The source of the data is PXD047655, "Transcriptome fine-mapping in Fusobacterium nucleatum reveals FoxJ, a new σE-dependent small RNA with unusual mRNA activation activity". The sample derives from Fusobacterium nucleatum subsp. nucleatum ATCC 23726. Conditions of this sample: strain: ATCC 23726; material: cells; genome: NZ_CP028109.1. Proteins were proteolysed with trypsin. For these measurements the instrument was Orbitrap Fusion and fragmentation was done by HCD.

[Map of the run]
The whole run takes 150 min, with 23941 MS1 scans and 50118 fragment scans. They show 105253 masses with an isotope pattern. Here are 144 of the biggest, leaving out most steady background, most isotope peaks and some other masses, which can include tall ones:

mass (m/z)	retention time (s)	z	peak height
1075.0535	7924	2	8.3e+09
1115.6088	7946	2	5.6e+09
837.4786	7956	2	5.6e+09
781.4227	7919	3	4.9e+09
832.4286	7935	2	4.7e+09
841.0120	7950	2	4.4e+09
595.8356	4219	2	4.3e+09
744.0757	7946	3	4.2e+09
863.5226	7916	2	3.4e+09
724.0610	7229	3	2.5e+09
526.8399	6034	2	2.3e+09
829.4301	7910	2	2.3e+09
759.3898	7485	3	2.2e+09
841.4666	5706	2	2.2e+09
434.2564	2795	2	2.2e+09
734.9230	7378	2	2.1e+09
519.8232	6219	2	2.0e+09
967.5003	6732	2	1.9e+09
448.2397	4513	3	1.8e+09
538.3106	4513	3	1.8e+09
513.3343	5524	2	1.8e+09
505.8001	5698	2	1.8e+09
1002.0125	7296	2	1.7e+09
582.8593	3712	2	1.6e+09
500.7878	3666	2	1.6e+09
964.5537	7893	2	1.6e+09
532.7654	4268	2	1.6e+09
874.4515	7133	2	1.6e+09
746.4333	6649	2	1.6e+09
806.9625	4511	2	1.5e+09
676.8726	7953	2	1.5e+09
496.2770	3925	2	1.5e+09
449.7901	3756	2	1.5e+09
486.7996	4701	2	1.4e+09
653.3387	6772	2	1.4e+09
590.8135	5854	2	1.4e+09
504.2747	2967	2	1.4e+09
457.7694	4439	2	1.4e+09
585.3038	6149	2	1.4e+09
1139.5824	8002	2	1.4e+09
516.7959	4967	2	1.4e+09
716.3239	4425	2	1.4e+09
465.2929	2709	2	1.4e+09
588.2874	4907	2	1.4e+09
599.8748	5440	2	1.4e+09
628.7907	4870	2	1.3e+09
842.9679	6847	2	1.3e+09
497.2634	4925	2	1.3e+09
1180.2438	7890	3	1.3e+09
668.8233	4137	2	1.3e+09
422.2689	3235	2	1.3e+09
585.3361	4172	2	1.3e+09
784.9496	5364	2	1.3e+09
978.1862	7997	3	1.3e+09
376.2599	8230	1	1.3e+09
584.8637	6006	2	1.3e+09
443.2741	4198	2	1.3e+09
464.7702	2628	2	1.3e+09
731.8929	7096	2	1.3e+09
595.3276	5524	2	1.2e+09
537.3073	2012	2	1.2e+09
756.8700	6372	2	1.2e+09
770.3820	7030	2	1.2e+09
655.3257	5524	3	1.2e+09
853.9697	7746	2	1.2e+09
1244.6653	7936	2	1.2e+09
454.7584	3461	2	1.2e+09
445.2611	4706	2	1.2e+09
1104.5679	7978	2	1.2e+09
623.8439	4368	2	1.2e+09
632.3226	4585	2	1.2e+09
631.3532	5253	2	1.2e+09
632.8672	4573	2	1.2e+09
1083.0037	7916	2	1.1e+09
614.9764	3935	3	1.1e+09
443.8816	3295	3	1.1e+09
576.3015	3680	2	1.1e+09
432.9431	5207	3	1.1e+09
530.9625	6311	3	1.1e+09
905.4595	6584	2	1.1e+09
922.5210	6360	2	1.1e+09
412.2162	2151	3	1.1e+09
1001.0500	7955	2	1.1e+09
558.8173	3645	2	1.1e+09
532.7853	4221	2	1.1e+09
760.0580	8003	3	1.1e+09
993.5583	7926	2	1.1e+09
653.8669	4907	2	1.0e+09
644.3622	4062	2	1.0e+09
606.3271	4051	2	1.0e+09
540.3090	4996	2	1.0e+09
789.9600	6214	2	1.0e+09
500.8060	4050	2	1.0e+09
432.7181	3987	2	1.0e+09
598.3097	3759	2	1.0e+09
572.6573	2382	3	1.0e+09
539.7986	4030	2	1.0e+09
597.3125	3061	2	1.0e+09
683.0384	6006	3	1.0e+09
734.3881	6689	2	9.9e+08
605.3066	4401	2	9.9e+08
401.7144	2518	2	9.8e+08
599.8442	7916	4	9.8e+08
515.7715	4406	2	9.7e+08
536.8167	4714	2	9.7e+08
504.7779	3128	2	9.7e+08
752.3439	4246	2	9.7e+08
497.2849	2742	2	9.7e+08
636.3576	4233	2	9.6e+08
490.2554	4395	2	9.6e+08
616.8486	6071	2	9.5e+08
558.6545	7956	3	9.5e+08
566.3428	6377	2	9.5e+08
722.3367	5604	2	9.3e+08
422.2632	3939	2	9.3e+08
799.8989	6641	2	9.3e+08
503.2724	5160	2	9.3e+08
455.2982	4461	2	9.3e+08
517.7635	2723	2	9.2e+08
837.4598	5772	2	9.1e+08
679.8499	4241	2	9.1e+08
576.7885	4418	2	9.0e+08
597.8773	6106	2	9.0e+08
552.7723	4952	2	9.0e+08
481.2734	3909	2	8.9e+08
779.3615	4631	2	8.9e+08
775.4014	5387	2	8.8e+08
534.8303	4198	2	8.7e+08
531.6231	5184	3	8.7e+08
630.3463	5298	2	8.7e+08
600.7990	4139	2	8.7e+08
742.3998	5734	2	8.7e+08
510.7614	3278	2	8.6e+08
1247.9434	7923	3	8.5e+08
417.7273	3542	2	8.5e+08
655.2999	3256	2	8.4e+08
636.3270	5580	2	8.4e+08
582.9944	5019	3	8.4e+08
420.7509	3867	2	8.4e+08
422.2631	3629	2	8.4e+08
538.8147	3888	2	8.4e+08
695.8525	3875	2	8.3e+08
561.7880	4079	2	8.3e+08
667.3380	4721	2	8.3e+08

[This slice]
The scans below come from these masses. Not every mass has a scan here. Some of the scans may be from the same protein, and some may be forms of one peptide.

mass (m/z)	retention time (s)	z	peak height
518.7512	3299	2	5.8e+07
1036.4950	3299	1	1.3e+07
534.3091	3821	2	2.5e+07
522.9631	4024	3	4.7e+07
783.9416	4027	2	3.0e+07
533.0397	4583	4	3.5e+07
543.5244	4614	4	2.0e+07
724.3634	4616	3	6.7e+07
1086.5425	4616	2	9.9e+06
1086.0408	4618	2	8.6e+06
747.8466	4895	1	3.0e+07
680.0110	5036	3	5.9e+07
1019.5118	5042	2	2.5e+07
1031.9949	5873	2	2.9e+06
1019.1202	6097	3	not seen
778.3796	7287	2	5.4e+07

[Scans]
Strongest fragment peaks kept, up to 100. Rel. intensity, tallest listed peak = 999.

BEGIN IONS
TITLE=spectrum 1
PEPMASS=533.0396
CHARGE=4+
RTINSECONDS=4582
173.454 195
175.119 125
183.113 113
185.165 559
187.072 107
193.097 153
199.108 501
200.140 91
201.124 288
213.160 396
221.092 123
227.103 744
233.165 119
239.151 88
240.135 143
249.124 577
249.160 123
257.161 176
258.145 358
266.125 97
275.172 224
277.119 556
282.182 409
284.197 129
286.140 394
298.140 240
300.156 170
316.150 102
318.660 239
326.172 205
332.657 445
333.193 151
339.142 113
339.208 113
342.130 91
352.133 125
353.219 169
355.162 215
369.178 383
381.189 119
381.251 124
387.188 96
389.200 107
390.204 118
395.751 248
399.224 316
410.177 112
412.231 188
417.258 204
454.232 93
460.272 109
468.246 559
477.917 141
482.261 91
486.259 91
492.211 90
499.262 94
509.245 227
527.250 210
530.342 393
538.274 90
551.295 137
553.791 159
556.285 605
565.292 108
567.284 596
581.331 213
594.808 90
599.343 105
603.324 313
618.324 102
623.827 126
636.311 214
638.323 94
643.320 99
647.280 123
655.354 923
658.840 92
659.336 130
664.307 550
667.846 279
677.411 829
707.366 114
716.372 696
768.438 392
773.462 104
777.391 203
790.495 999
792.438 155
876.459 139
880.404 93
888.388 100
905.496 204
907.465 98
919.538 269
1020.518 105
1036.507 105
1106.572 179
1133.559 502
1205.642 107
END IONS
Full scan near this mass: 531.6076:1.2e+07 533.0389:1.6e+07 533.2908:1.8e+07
Peptide call: IVADLSVPEVSNHIVGSHQK
Assignment confidence: secure
Competing matches: none found
Marked peaks: 185.17: a2, 213.16: b2, 257.16: y2-H2O, 258.15: y2-NH3, 275.17: y2, 284.20: b3, 286.14: int VAD, 298.14: int DLS-H2O, 300.16: int ADL, 316.15: int DLS, 326.17: int VPE, 339.14: int SNH, 381.19: int VGSH, 387.19: int ADLS, 399.22: b4, 410.18: int GSHQ, 412.23: y3, 477.92: y13^3, 499.26: y4, 527.25: int PEVSN, 538.27: y5-H2O, 553.79: y10^2, 556.29: y5, 581.33: b6-H2O, 594.81: y11-NH3^2, 599.34: b6, 603.32: y11^2, 638.32: y6-NH3, 655.35: y6, 658.84: y12-H2O^2, 659.34: y12-NH3^2, 664.31: int PEVSNH, 667.85: y12^2, 707.37: y13-H2O^2, 716.37: y13^2, 768.44: y7, 905.50: y8, 1106.57: y10, 1205.64: y11

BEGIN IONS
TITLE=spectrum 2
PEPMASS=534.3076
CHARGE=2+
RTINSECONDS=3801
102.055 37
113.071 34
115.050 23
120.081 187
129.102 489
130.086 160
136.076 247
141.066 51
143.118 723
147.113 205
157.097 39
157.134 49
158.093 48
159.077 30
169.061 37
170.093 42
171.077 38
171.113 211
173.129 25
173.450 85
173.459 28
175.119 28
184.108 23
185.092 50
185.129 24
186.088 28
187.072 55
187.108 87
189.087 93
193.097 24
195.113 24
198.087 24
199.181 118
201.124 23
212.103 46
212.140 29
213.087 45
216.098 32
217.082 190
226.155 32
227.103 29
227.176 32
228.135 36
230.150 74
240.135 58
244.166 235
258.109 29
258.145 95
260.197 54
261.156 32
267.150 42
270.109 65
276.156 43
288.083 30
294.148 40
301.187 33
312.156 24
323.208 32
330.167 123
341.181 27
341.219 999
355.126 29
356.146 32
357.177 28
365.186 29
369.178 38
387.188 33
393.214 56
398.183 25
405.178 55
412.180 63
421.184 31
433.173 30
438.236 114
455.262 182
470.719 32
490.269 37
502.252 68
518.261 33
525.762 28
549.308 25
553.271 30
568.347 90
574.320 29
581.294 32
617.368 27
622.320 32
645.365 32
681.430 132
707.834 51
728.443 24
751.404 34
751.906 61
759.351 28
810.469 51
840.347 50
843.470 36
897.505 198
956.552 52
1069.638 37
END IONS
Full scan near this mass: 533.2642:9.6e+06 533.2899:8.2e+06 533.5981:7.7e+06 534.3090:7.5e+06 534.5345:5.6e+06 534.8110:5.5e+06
Peptide call: AVSELINPPK
Assignment confidence: secure
Competing matches: none found
Marked peaks: 102.06: imm. E, 129.10: y1-H2O, 130.09: y1-NH3, 143.12: a2, 147.11: y1, 171.11: b2, 184.11: int NP-CO, 187.11: int VS, 189.09: int SE-CO, 195.11: int PP, 199.18: int LI-CO, 212.10: int NP, 217.08: int SE, 226.16: y2-H2O, 227.18: int LI, 228.14: int IN, 230.15: a3, 240.14: b3-H2O, 244.17: y2, 258.15: b3, 312.16: int SEL-H2O, 323.21: y3-H2O, 330.17: int SEL, 341.22: y3, 369.18: b4-H2O, 387.19: b4, 438.24: y4-NH3, 455.26: y4, 568.35: y5, 681.43: y6, 810.47: y7, 897.51: y8

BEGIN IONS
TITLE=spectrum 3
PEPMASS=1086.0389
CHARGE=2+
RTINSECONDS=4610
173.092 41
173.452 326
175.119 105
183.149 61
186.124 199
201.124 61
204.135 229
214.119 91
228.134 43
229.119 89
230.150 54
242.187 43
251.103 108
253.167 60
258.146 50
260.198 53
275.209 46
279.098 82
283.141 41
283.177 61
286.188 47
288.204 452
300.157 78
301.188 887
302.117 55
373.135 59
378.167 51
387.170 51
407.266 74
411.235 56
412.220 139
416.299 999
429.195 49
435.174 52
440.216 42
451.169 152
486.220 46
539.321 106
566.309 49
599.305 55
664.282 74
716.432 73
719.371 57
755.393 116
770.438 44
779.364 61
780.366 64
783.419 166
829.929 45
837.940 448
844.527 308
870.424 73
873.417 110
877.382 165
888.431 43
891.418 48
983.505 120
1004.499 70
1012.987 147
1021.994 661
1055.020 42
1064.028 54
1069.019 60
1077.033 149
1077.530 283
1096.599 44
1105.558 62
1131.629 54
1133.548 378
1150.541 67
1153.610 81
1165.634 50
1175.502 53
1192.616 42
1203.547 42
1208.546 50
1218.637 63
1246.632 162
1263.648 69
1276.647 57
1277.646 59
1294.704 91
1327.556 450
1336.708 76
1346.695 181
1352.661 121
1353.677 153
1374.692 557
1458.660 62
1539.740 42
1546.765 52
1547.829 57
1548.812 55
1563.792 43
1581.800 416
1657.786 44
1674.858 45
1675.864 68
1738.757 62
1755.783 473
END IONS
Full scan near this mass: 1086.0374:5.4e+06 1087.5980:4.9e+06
Peptide call: NVNYDRDYTADIVTDIRK
Assignment confidence: probable
Competing matches: none found
Marked peaks: 186.12: a2, 214.12: b2, 286.19: y2-NH3, 300.16: int ADI, 416.30: y3, 664.28: b11^2, 783.42: y13^2, 844.53: y7, 877.38: b7, 1012.99: b17^2, 1077.03: precursor-H2O^2, 1077.53: precursor-NH3^2, 1131.63: y10, 1294.70: y11, 1327.56: b11, 1547.83: y13-H2O, 1548.81: y13-NH3, 1738.76: b15-NH3, 1755.78: b15

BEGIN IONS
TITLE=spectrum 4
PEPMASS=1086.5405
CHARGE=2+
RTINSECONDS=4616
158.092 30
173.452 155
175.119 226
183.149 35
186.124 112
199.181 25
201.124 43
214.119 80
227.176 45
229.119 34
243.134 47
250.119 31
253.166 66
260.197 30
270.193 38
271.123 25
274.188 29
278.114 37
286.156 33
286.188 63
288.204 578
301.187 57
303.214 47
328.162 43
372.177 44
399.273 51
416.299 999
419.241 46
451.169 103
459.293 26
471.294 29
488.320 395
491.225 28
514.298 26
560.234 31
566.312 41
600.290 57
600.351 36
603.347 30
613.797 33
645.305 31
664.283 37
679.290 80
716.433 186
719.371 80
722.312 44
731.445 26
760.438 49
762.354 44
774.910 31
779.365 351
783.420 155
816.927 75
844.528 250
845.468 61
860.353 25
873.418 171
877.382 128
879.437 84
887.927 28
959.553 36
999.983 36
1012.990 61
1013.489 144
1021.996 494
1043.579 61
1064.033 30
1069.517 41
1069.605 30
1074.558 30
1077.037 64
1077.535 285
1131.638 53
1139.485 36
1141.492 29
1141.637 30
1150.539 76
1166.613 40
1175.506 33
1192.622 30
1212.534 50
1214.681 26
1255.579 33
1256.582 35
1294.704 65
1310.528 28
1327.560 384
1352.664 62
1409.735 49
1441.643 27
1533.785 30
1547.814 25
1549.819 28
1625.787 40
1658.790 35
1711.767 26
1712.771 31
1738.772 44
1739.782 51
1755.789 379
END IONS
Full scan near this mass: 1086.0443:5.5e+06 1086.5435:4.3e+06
Peptide call: NVNYDRDYTADIVTDIRK selected as M+1
Assignment confidence: secure
Competing matches: none found
Marked peaks: 186.12: a2, 201.12: int VT, 214.12: b2, 229.12: int DI, 250.12: int NY-CO, 270.19: int IR, 278.11: int NY, 286.19: y2-NH3, 303.21: y2, 328.16: b3, 399.27: y3-NH3, 416.30: y3, 491.23: b4, 514.30: y4-NH3, 664.28: b11^2, 731.45: y6, 762.35: b6, 774.91: y13-NH3^2, 783.42: y13^2, 844.53: y7, 860.35: b7-NH3, 877.38: b7, 959.55: y8, 1012.99: b17^2, 1013.49: b17^2 iso1, 1077.04: precursor-H2O^2, 1077.54: precursor-NH3^2, 1131.64: y10, 1141.49: b9, 1212.53: b10, 1294.70: y11, 1310.53: b11-NH3, 1327.56: b11, 1409.74: y12, 1547.81: y13-H2O, 1738.77: b15-NH3, 1739.78: b15-NH3 iso1, 1755.79: b15

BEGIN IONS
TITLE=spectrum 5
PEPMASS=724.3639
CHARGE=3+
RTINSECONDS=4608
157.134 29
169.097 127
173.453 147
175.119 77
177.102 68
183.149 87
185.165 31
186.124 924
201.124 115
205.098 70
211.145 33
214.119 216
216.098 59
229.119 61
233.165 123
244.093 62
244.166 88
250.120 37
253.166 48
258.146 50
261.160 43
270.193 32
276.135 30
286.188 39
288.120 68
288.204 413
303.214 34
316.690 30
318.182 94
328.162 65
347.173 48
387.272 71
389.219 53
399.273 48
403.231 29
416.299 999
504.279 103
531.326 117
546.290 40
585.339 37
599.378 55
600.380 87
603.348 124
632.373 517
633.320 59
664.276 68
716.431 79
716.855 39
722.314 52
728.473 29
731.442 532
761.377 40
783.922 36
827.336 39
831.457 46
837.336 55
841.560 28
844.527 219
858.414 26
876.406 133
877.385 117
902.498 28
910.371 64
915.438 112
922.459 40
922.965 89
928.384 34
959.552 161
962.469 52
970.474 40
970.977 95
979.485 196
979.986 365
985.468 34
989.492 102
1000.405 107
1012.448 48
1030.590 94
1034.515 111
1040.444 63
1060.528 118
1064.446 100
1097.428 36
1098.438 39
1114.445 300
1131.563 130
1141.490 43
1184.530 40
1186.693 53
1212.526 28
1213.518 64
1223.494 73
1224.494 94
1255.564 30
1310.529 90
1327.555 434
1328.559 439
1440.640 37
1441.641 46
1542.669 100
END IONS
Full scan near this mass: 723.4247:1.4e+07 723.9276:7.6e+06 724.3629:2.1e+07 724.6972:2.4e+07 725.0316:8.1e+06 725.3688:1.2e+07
The same neutral mass as scan 3, at another charge and at about the same time. Recurring here: that scan's b2, b7, b11, b11^2, y3 and y7.
Peptide call: NVNYDRDYTADIVTDIRK
Assignment confidence: secure
Competing matches: none found
Marked peaks: 186.12: a2, 201.12: int VT, 214.12: b2, 229.12: int DI, 270.19: int IR, 286.19: y2-NH3, 288.12: int TAD, 303.21: y2, 316.69: y5^2, 328.16: b3, 399.27: y3-NH3, 416.30: y3, 531.33: y4, 632.37: y5, 664.28: b11^2, 731.44: y6, 844.53: y7, 877.39: b7, 922.46: y15^2, 959.55: y8, 970.47: y16-H2O^2, 970.98: y16-NH3^2, 979.49: y16^2, 979.99: y16^2 iso1, 1012.45: a8, 1030.59: y9, 1040.44: b8, 1141.49: b9, 1184.53: a10, 1212.53: b10, 1310.53: b11-NH3, 1327.56: b11, 1328.56: b11 iso1, 1440.64: b12, 1441.64: b12 iso1

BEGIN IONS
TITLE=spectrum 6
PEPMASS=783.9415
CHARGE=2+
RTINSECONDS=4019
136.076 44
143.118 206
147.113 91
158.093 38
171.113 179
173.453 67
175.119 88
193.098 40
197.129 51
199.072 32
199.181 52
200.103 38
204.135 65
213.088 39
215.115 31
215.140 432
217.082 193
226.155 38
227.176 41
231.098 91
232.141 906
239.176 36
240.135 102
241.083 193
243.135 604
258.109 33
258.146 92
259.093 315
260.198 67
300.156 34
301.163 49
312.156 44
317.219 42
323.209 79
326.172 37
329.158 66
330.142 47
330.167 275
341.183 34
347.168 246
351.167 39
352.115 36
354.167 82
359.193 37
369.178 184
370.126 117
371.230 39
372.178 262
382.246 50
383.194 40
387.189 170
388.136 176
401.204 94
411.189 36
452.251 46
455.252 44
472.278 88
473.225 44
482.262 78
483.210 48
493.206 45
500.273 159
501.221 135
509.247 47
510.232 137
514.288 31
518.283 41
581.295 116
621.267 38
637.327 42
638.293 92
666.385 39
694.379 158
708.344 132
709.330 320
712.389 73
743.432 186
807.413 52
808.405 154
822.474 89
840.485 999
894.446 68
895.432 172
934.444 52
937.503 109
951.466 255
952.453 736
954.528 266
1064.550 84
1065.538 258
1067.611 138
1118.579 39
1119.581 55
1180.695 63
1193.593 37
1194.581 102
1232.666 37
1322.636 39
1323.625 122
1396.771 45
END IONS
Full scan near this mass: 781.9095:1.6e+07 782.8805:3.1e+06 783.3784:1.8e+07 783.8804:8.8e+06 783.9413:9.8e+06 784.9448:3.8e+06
Against scan 2, this peptide measures about 499.27 Da heavier. The peaks in common include that scan's b2, b3, b4 and y1. Moved by the same mass: scan 2's y2 to 743.43 (y6 here), y3 to 840.49 (y7 here), y4 to 954.53 (y8 here), y5 to 1067.61 (y9 here), y6 to 1180.70 (y10 here).
Peptide call: AVSELINPPKEELK
Assignment confidence: secure
Competing matches: none found
Marked peaks: 143.12: a2, 147.11: y1, 171.11: b2, 240.14: b3-H2O, 258.15: b3, 260.20: y2, 312.16: int SEL-H2O, 323.21: int PPK, 330.17: int SEL, 354.17: int EEL-H2O, 359.19: a4, 369.18: b4-H2O, 371.23: y3-H2O, 372.18: int EEL, 387.19: b4, 452.25: int PPKE, 472.28: a5, 482.26: b5-H2O, 500.27: b5, 518.28: y4, 581.30: int PPKEE, 694.38: int PPKEEL, 743.43: y6, 822.47: y7-H2O, 840.49: y7, 937.50: y8-NH3, 954.53: y8, 1067.61: y9, 1180.70: y10, 1396.77: y12

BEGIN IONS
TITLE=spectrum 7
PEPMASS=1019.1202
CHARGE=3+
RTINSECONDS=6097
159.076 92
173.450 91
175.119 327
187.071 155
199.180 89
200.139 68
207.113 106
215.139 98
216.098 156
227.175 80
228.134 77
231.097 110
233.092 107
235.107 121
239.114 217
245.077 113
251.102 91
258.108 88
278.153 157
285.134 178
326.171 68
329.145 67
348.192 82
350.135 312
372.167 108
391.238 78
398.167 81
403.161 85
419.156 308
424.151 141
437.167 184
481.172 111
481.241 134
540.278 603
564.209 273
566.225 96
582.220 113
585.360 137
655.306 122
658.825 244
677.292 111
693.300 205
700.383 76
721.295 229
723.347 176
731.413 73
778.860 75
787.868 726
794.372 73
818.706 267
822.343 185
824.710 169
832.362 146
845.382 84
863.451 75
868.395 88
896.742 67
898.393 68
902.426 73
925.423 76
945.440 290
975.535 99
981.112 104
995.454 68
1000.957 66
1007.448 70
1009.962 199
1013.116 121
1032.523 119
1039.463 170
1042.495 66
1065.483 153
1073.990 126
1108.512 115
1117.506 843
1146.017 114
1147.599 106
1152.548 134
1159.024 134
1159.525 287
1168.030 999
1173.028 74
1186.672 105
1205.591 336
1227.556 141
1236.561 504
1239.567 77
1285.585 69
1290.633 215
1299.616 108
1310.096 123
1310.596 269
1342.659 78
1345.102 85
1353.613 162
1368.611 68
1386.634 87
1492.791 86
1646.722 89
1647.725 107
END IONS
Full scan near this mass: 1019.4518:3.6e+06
Peptide call: DAYSFHTSQESLDEEFLNMRDTYTR
Assignment confidence: secure
Competing matches: none found
Marked peaks: 159.08: a2, 175.12: y1, 187.07: b2, 200.14: int LN-CO, 207.11: int AY-CO, 216.10: int SQ, 228.13: int LN, 233.09: int YS-H2O, 235.11: int AY, 239.11: int HT, 245.08: int DE, 251.10: int YS, 258.11: int QE, 285.13: int FH, 350.14: b3, 372.17: int SFH, 419.16: b4-H2O, 437.17: b4, 540.28: y4, 566.23: b5-H2O, 655.31: y5, 658.83: y10^2, 693.30: a6, 721.30: b6, 723.35: y11^2, 778.86: y12-H2O^2, 787.87: y12^2, 794.37: y6-NH3, 822.34: b7, 845.38: y13^2, 925.42: y7-NH3, 945.44: y15^2, 1000.96: y16-H2O^2, 1009.96: y16^2, 1013.12: precursor-H2O^3, 1039.46: y8-NH3, 1065.48: y17-NH3^2, 1073.99: y17^2, 1117.51: y18^2, 1152.55: y9-NH3, 1159.02: y19-H2O^2, 1159.53: y19-NH3^2, 1168.03: y19^2, 1227.56: y20-H2O^2, 1236.56: y20^2, 1299.62: y10-NH3, 1310.10: y21^2, 1310.60: y21^2 iso1, 1345.10: y22-NH3^2, 1353.61: y22^2

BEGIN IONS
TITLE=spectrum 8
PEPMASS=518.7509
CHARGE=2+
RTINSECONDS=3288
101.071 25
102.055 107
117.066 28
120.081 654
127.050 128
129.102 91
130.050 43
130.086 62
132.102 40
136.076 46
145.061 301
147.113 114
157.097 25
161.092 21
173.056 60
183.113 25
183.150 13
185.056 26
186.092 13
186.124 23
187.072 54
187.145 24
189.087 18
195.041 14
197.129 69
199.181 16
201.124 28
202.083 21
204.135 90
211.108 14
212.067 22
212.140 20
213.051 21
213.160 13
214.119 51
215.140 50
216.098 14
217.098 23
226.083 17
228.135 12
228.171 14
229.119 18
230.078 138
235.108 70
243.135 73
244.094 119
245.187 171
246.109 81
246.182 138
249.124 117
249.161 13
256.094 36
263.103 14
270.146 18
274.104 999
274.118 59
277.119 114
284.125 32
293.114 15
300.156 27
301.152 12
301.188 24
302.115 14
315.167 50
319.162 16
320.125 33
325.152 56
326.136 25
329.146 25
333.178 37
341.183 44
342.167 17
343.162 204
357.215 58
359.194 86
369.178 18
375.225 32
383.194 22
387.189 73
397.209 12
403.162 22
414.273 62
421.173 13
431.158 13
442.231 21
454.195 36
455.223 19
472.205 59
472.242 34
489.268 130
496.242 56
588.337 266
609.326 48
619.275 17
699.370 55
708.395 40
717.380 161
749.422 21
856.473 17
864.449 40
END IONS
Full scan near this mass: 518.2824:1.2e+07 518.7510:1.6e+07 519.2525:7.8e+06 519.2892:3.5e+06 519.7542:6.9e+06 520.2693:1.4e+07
Peptide call: GDFEVNEVK
Assignment confidence: secure
Competing matches: none found
Marked peaks: 102.06: imm. E, 120.08: imm. F, 129.10: y1-H2O, 130.09: y1-NH3, 145.06: a2, 147.11: y1, 173.06: b2, 228.17: y2-H2O, 246.18: y2, 302.12: b3-H2O, 320.13: b3, 325.15: int EVN-H2O, 343.16: int EVN, 357.22: y3-H2O, 359.19: y6^2, 375.23: y3, 431.16: b4-H2O, 442.23: int VNEV, 472.21: int EVNE, 472.24: y4-NH3, 489.27: y4, 588.34: y5, 699.37: y6-H2O, 717.38: y6, 864.45: y7

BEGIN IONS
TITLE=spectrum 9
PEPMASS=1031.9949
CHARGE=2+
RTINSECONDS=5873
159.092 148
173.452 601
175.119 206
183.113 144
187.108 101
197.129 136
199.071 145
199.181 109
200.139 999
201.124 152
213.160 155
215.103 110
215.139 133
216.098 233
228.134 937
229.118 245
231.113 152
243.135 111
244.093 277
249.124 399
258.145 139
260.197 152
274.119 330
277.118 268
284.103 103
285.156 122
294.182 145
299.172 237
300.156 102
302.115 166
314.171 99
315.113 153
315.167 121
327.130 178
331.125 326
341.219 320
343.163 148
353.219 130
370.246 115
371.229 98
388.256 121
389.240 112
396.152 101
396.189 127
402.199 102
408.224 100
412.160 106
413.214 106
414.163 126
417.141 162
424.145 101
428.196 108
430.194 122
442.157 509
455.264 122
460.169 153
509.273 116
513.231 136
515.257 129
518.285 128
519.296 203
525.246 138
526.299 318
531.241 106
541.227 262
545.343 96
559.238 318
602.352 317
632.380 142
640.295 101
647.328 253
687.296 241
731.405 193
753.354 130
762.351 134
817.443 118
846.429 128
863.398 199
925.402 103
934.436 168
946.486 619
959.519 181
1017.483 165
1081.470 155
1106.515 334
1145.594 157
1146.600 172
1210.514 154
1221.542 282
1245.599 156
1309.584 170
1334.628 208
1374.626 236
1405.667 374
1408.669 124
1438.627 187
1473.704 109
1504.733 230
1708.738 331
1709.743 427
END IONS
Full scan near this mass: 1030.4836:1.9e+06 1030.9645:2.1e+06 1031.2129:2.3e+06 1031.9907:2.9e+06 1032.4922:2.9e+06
Peptide call: NILNAVEVEM(ox)ATDEEIEK
Assignment confidence: secure
Competing matches: none found
Marked peaks: 200.14: a2, 228.13: b2, 258.15: y2-H2O, 285.16: int NAV, 299.17: int LNA, 300.16: int AVE, 341.22: b3, 371.23: y3-H2O, 389.24: y3, 455.26: b4, 509.27: b5-NH3, 518.29: y4, 526.30: b5, 647.33: y5, 762.35: y6, 863.40: y7, 934.44: y8, 1081.47: y9, 1210.51: y10, 1309.58: y11, 1374.63: y12-CH4SO, 1438.63: y12, 1473.70: y13-CH4SO
Apparently also in the isolation window: ESGADVVALDC(cam)PGC(cam)LMQIK [z=2] - 260.20: y2, 388.26: y3, 460.17: b5, 519.30: y4, 559.24: b6, 632.38: y5, 946.49: y8, 1106.52: y9, 1221.54: y10, 1334.63: y11, 1405.67: y12, 1504.73: y13

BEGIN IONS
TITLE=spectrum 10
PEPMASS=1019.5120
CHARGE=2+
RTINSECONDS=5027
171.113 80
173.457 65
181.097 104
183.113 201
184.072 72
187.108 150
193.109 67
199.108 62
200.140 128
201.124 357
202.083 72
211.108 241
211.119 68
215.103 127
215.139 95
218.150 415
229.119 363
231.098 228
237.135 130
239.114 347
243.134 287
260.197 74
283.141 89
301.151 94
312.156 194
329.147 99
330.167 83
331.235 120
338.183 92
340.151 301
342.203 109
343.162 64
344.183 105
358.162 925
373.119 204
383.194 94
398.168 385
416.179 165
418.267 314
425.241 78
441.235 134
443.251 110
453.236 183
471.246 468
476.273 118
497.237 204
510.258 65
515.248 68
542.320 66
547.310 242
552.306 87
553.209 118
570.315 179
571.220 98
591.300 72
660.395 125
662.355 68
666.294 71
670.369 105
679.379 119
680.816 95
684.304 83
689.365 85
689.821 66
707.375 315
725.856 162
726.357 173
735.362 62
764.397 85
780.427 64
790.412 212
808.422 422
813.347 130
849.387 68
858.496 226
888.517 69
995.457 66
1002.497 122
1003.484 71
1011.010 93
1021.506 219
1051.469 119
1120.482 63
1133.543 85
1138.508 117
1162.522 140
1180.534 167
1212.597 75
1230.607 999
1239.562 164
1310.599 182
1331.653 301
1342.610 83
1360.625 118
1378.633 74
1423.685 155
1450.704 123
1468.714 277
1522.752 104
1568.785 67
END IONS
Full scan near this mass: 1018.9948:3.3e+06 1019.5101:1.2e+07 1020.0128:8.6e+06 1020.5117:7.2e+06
Peptide call: EVELVHTPDC(cam)PTIESLAK
Assignment confidence: secure
Competing matches: none found
Marked peaks: 171.11: int TP-CO, 181.10: int TP-H2O, 199.11: int TP, 200.14: y2-H2O, 201.12: a2, 211.11: b2-H2O, 211.12: int HT-CO, 215.14: int TI, 218.15: y2, 229.12: b2, 237.14: int VH, 239.11: int HT, 243.13: int EL, 330.17: a3, 331.24: y3, 338.18: int VHT, 340.15: b3-H2O, 342.20: int VEL, 344.18: int TIE, 358.16: b3, 373.12: int PDC(cam), 418.27: y4, 441.24: int PTIE, 443.25: a4, 453.24: b4-H2O, 471.25: b4, 542.32: a5, 547.31: y5, 552.31: b5-H2O, 570.32: b5, 571.22: int PDC(cam)PT, 660.40: y6, 679.38: a6, 680.82: b12-H2O^2, 684.30: int PDC(cam)PTI, 689.37: b6-H2O, 689.82: b12^2, 707.38: b6, 725.86: y13-H2O^2, 726.36: y13-H2O^2 iso1, 780.43: a7, 790.41: b7-H2O, 808.42: b7, 858.50: y8, 1002.50: b9-H2O, 1011.01: precursor-NH3^2, 1133.54: y10, 1162.52: b10-H2O, 1180.53: b10, 1212.60: y11-H2O, 1230.61: y11, 1331.65: y12, 1360.63: b12-H2O, 1378.63: b12, 1450.70: y13-H2O, 1468.71: y13

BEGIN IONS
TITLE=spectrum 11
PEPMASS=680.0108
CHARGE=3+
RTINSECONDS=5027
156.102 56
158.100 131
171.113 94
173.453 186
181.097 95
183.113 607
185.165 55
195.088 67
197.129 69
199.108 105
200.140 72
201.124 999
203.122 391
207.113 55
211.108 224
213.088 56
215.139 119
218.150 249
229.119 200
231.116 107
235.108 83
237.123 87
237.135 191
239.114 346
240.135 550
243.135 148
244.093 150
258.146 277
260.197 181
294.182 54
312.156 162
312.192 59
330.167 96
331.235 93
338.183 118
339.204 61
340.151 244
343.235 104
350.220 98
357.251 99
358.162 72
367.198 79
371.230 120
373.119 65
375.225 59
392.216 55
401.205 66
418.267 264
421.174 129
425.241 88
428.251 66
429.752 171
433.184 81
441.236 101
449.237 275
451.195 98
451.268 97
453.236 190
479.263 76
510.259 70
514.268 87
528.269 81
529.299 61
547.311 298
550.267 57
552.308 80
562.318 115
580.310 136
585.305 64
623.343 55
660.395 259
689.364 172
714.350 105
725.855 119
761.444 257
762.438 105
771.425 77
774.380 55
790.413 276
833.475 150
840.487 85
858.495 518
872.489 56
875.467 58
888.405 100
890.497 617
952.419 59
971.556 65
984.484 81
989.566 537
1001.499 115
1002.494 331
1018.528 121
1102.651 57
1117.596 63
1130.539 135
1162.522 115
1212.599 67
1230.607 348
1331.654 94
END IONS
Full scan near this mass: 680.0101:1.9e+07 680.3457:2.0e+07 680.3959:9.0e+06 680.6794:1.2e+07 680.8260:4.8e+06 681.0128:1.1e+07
The same neutral mass as scan 10, in a different charge state and at about the same time. Recurring here: scan 10's y2, y3, y4, y5, y6, y8, y11 and y12.
Peptide call: EVELVHTPDC(cam)PTIESLAK
Assignment confidence: secure
Competing matches: none found
Marked peaks: 200.14: y2-H2O, 201.12: a2, 211.11: b2-H2O, 218.15: y2, 229.12: b2, 294.18: int PTI-H2O, 312.19: int PTI, 330.17: a3, 331.24: y3, 338.18: int VHT, 340.15: b3-H2O, 350.22: int LVH, 358.16: b3, 373.12: int PDC(cam), 401.21: int ESLA, 418.27: y4, 429.75: y8^2, 441.24: int PTIE, 451.20: int HTPD, 451.27: int LVHT, 479.26: int ELVH, 528.27: int PTIES, 529.30: y5-H2O, 547.31: y5, 552.31: b5-H2O, 660.40: y6, 689.36: b6-H2O, 725.86: y13-H2O^2, 761.44: y7, 790.41: b7-H2O, 840.49: y8-H2O, 858.50: y8, 1001.50: y9-NH3, 1002.49: b9-H2O, 1018.53: y9, 1162.52: b10-H2O, 1212.60: y11-H2O, 1230.61: y11, 1331.65: y12

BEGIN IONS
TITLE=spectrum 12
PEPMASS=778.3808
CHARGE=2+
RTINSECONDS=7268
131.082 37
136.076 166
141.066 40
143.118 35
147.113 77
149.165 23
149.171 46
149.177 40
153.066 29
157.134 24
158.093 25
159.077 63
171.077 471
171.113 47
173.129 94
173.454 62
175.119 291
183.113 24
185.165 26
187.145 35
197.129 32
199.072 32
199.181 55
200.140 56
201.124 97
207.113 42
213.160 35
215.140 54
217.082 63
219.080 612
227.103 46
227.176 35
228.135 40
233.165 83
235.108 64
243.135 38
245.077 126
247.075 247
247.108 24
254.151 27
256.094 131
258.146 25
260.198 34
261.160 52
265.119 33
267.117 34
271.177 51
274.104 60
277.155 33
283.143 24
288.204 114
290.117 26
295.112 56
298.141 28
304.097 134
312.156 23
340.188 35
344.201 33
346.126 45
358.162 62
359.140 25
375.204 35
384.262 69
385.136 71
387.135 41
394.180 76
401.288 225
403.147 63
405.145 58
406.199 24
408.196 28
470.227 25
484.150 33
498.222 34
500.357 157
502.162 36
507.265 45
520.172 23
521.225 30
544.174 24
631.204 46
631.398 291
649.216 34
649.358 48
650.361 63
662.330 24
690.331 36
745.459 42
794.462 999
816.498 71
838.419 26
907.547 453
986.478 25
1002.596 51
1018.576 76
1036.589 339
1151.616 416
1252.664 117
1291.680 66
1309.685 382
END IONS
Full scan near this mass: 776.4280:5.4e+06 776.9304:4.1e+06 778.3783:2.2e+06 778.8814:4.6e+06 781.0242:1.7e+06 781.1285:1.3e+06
Peptide call: DMGTDEIYMVLIR
Assignment confidence: secure
Competing matches: none found
Marked peaks: 131.08: int GT-CO, 136.08: imm. Y, 141.07: int GT-H2O, 158.09: y1-NH3, 159.08: int GT, 175.12: y1, 185.17: int VL-CO, 199.07: int TD-H2O, 199.18: int LI-CO, 213.16: int VL, 215.14: int EI-CO, 217.08: int TD, 219.08: a2, 227.18: int LI, 243.14: int EI, 245.08: int DE, 247.08: b2, 256.09: int GTD-H2O, 267.12: int YM-CO, 271.18: y2-NH3, 274.10: int GTD, 277.16: int IY, 288.20: y2, 290.12: int MGT, 295.11: int YM, 304.10: b3, 344.20: int MVL, 346.13: int TDE, 358.16: int DEI, 384.26: y3-NH3, 387.14: b4-H2O, 394.18: int YMV, 401.29: y3, 403.15: int GTDE, 405.15: b4, 406.20: int EIY, 408.20: int IYM, 500.36: y4, 502.16: b5-H2O, 507.27: int IYMV, 520.17: b5, 521.23: int DEIY, 631.20: b6-H2O, 631.40: y5, 649.22: b6, 794.46: y6, 907.55: y7, 1018.58: y8-H2O, 1036.59: y8, 1151.62: y9, 1252.66: y10, 1291.68: y11-H2O, 1309.69: y11

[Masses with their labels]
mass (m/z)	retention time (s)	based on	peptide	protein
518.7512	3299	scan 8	GDFEVNEVK	proS
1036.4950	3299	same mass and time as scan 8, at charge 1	GDFEVNEVK	proS
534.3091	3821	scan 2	AVSELINPPK	proS
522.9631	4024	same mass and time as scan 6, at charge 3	AVSELINPPKEELK	proS
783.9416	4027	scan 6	AVSELINPPKEELK	proS
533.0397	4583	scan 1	IVADLSVPEVSNHIVGSHQK	proS
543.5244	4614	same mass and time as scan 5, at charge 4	NVNYDRDYTADIVTDIRK	proS
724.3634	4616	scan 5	NVNYDRDYTADIVTDIRK	proS
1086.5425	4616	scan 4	NVNYDRDYTADIVTDIRK selected as M+1	proS
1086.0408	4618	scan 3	NVNYDRDYTADIVTDIRK	proS
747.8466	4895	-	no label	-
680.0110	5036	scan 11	EVELVHTPDC(cam)PTIESLAK	proS
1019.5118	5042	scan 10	EVELVHTPDC(cam)PTIESLAK	proS
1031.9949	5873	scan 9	NILNAVEVEM(ox)ATDEEIEK	proS
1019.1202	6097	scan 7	DAYSFHTSQESLDEEFLNMRDTYTR	proS
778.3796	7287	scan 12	DMGTDEIYMVLIR	proS

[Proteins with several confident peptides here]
- Scans 1, 2, 3, 4, 5, 6, 7, 8, 9, 10, 11 and 12: 9 peptides of Proline--tRNA ligase (proS, Q8RIE2). These scans cover residues 159-183, 236-267, 284-305, 308-325, 344-363 and 369-386 of its 567 residues.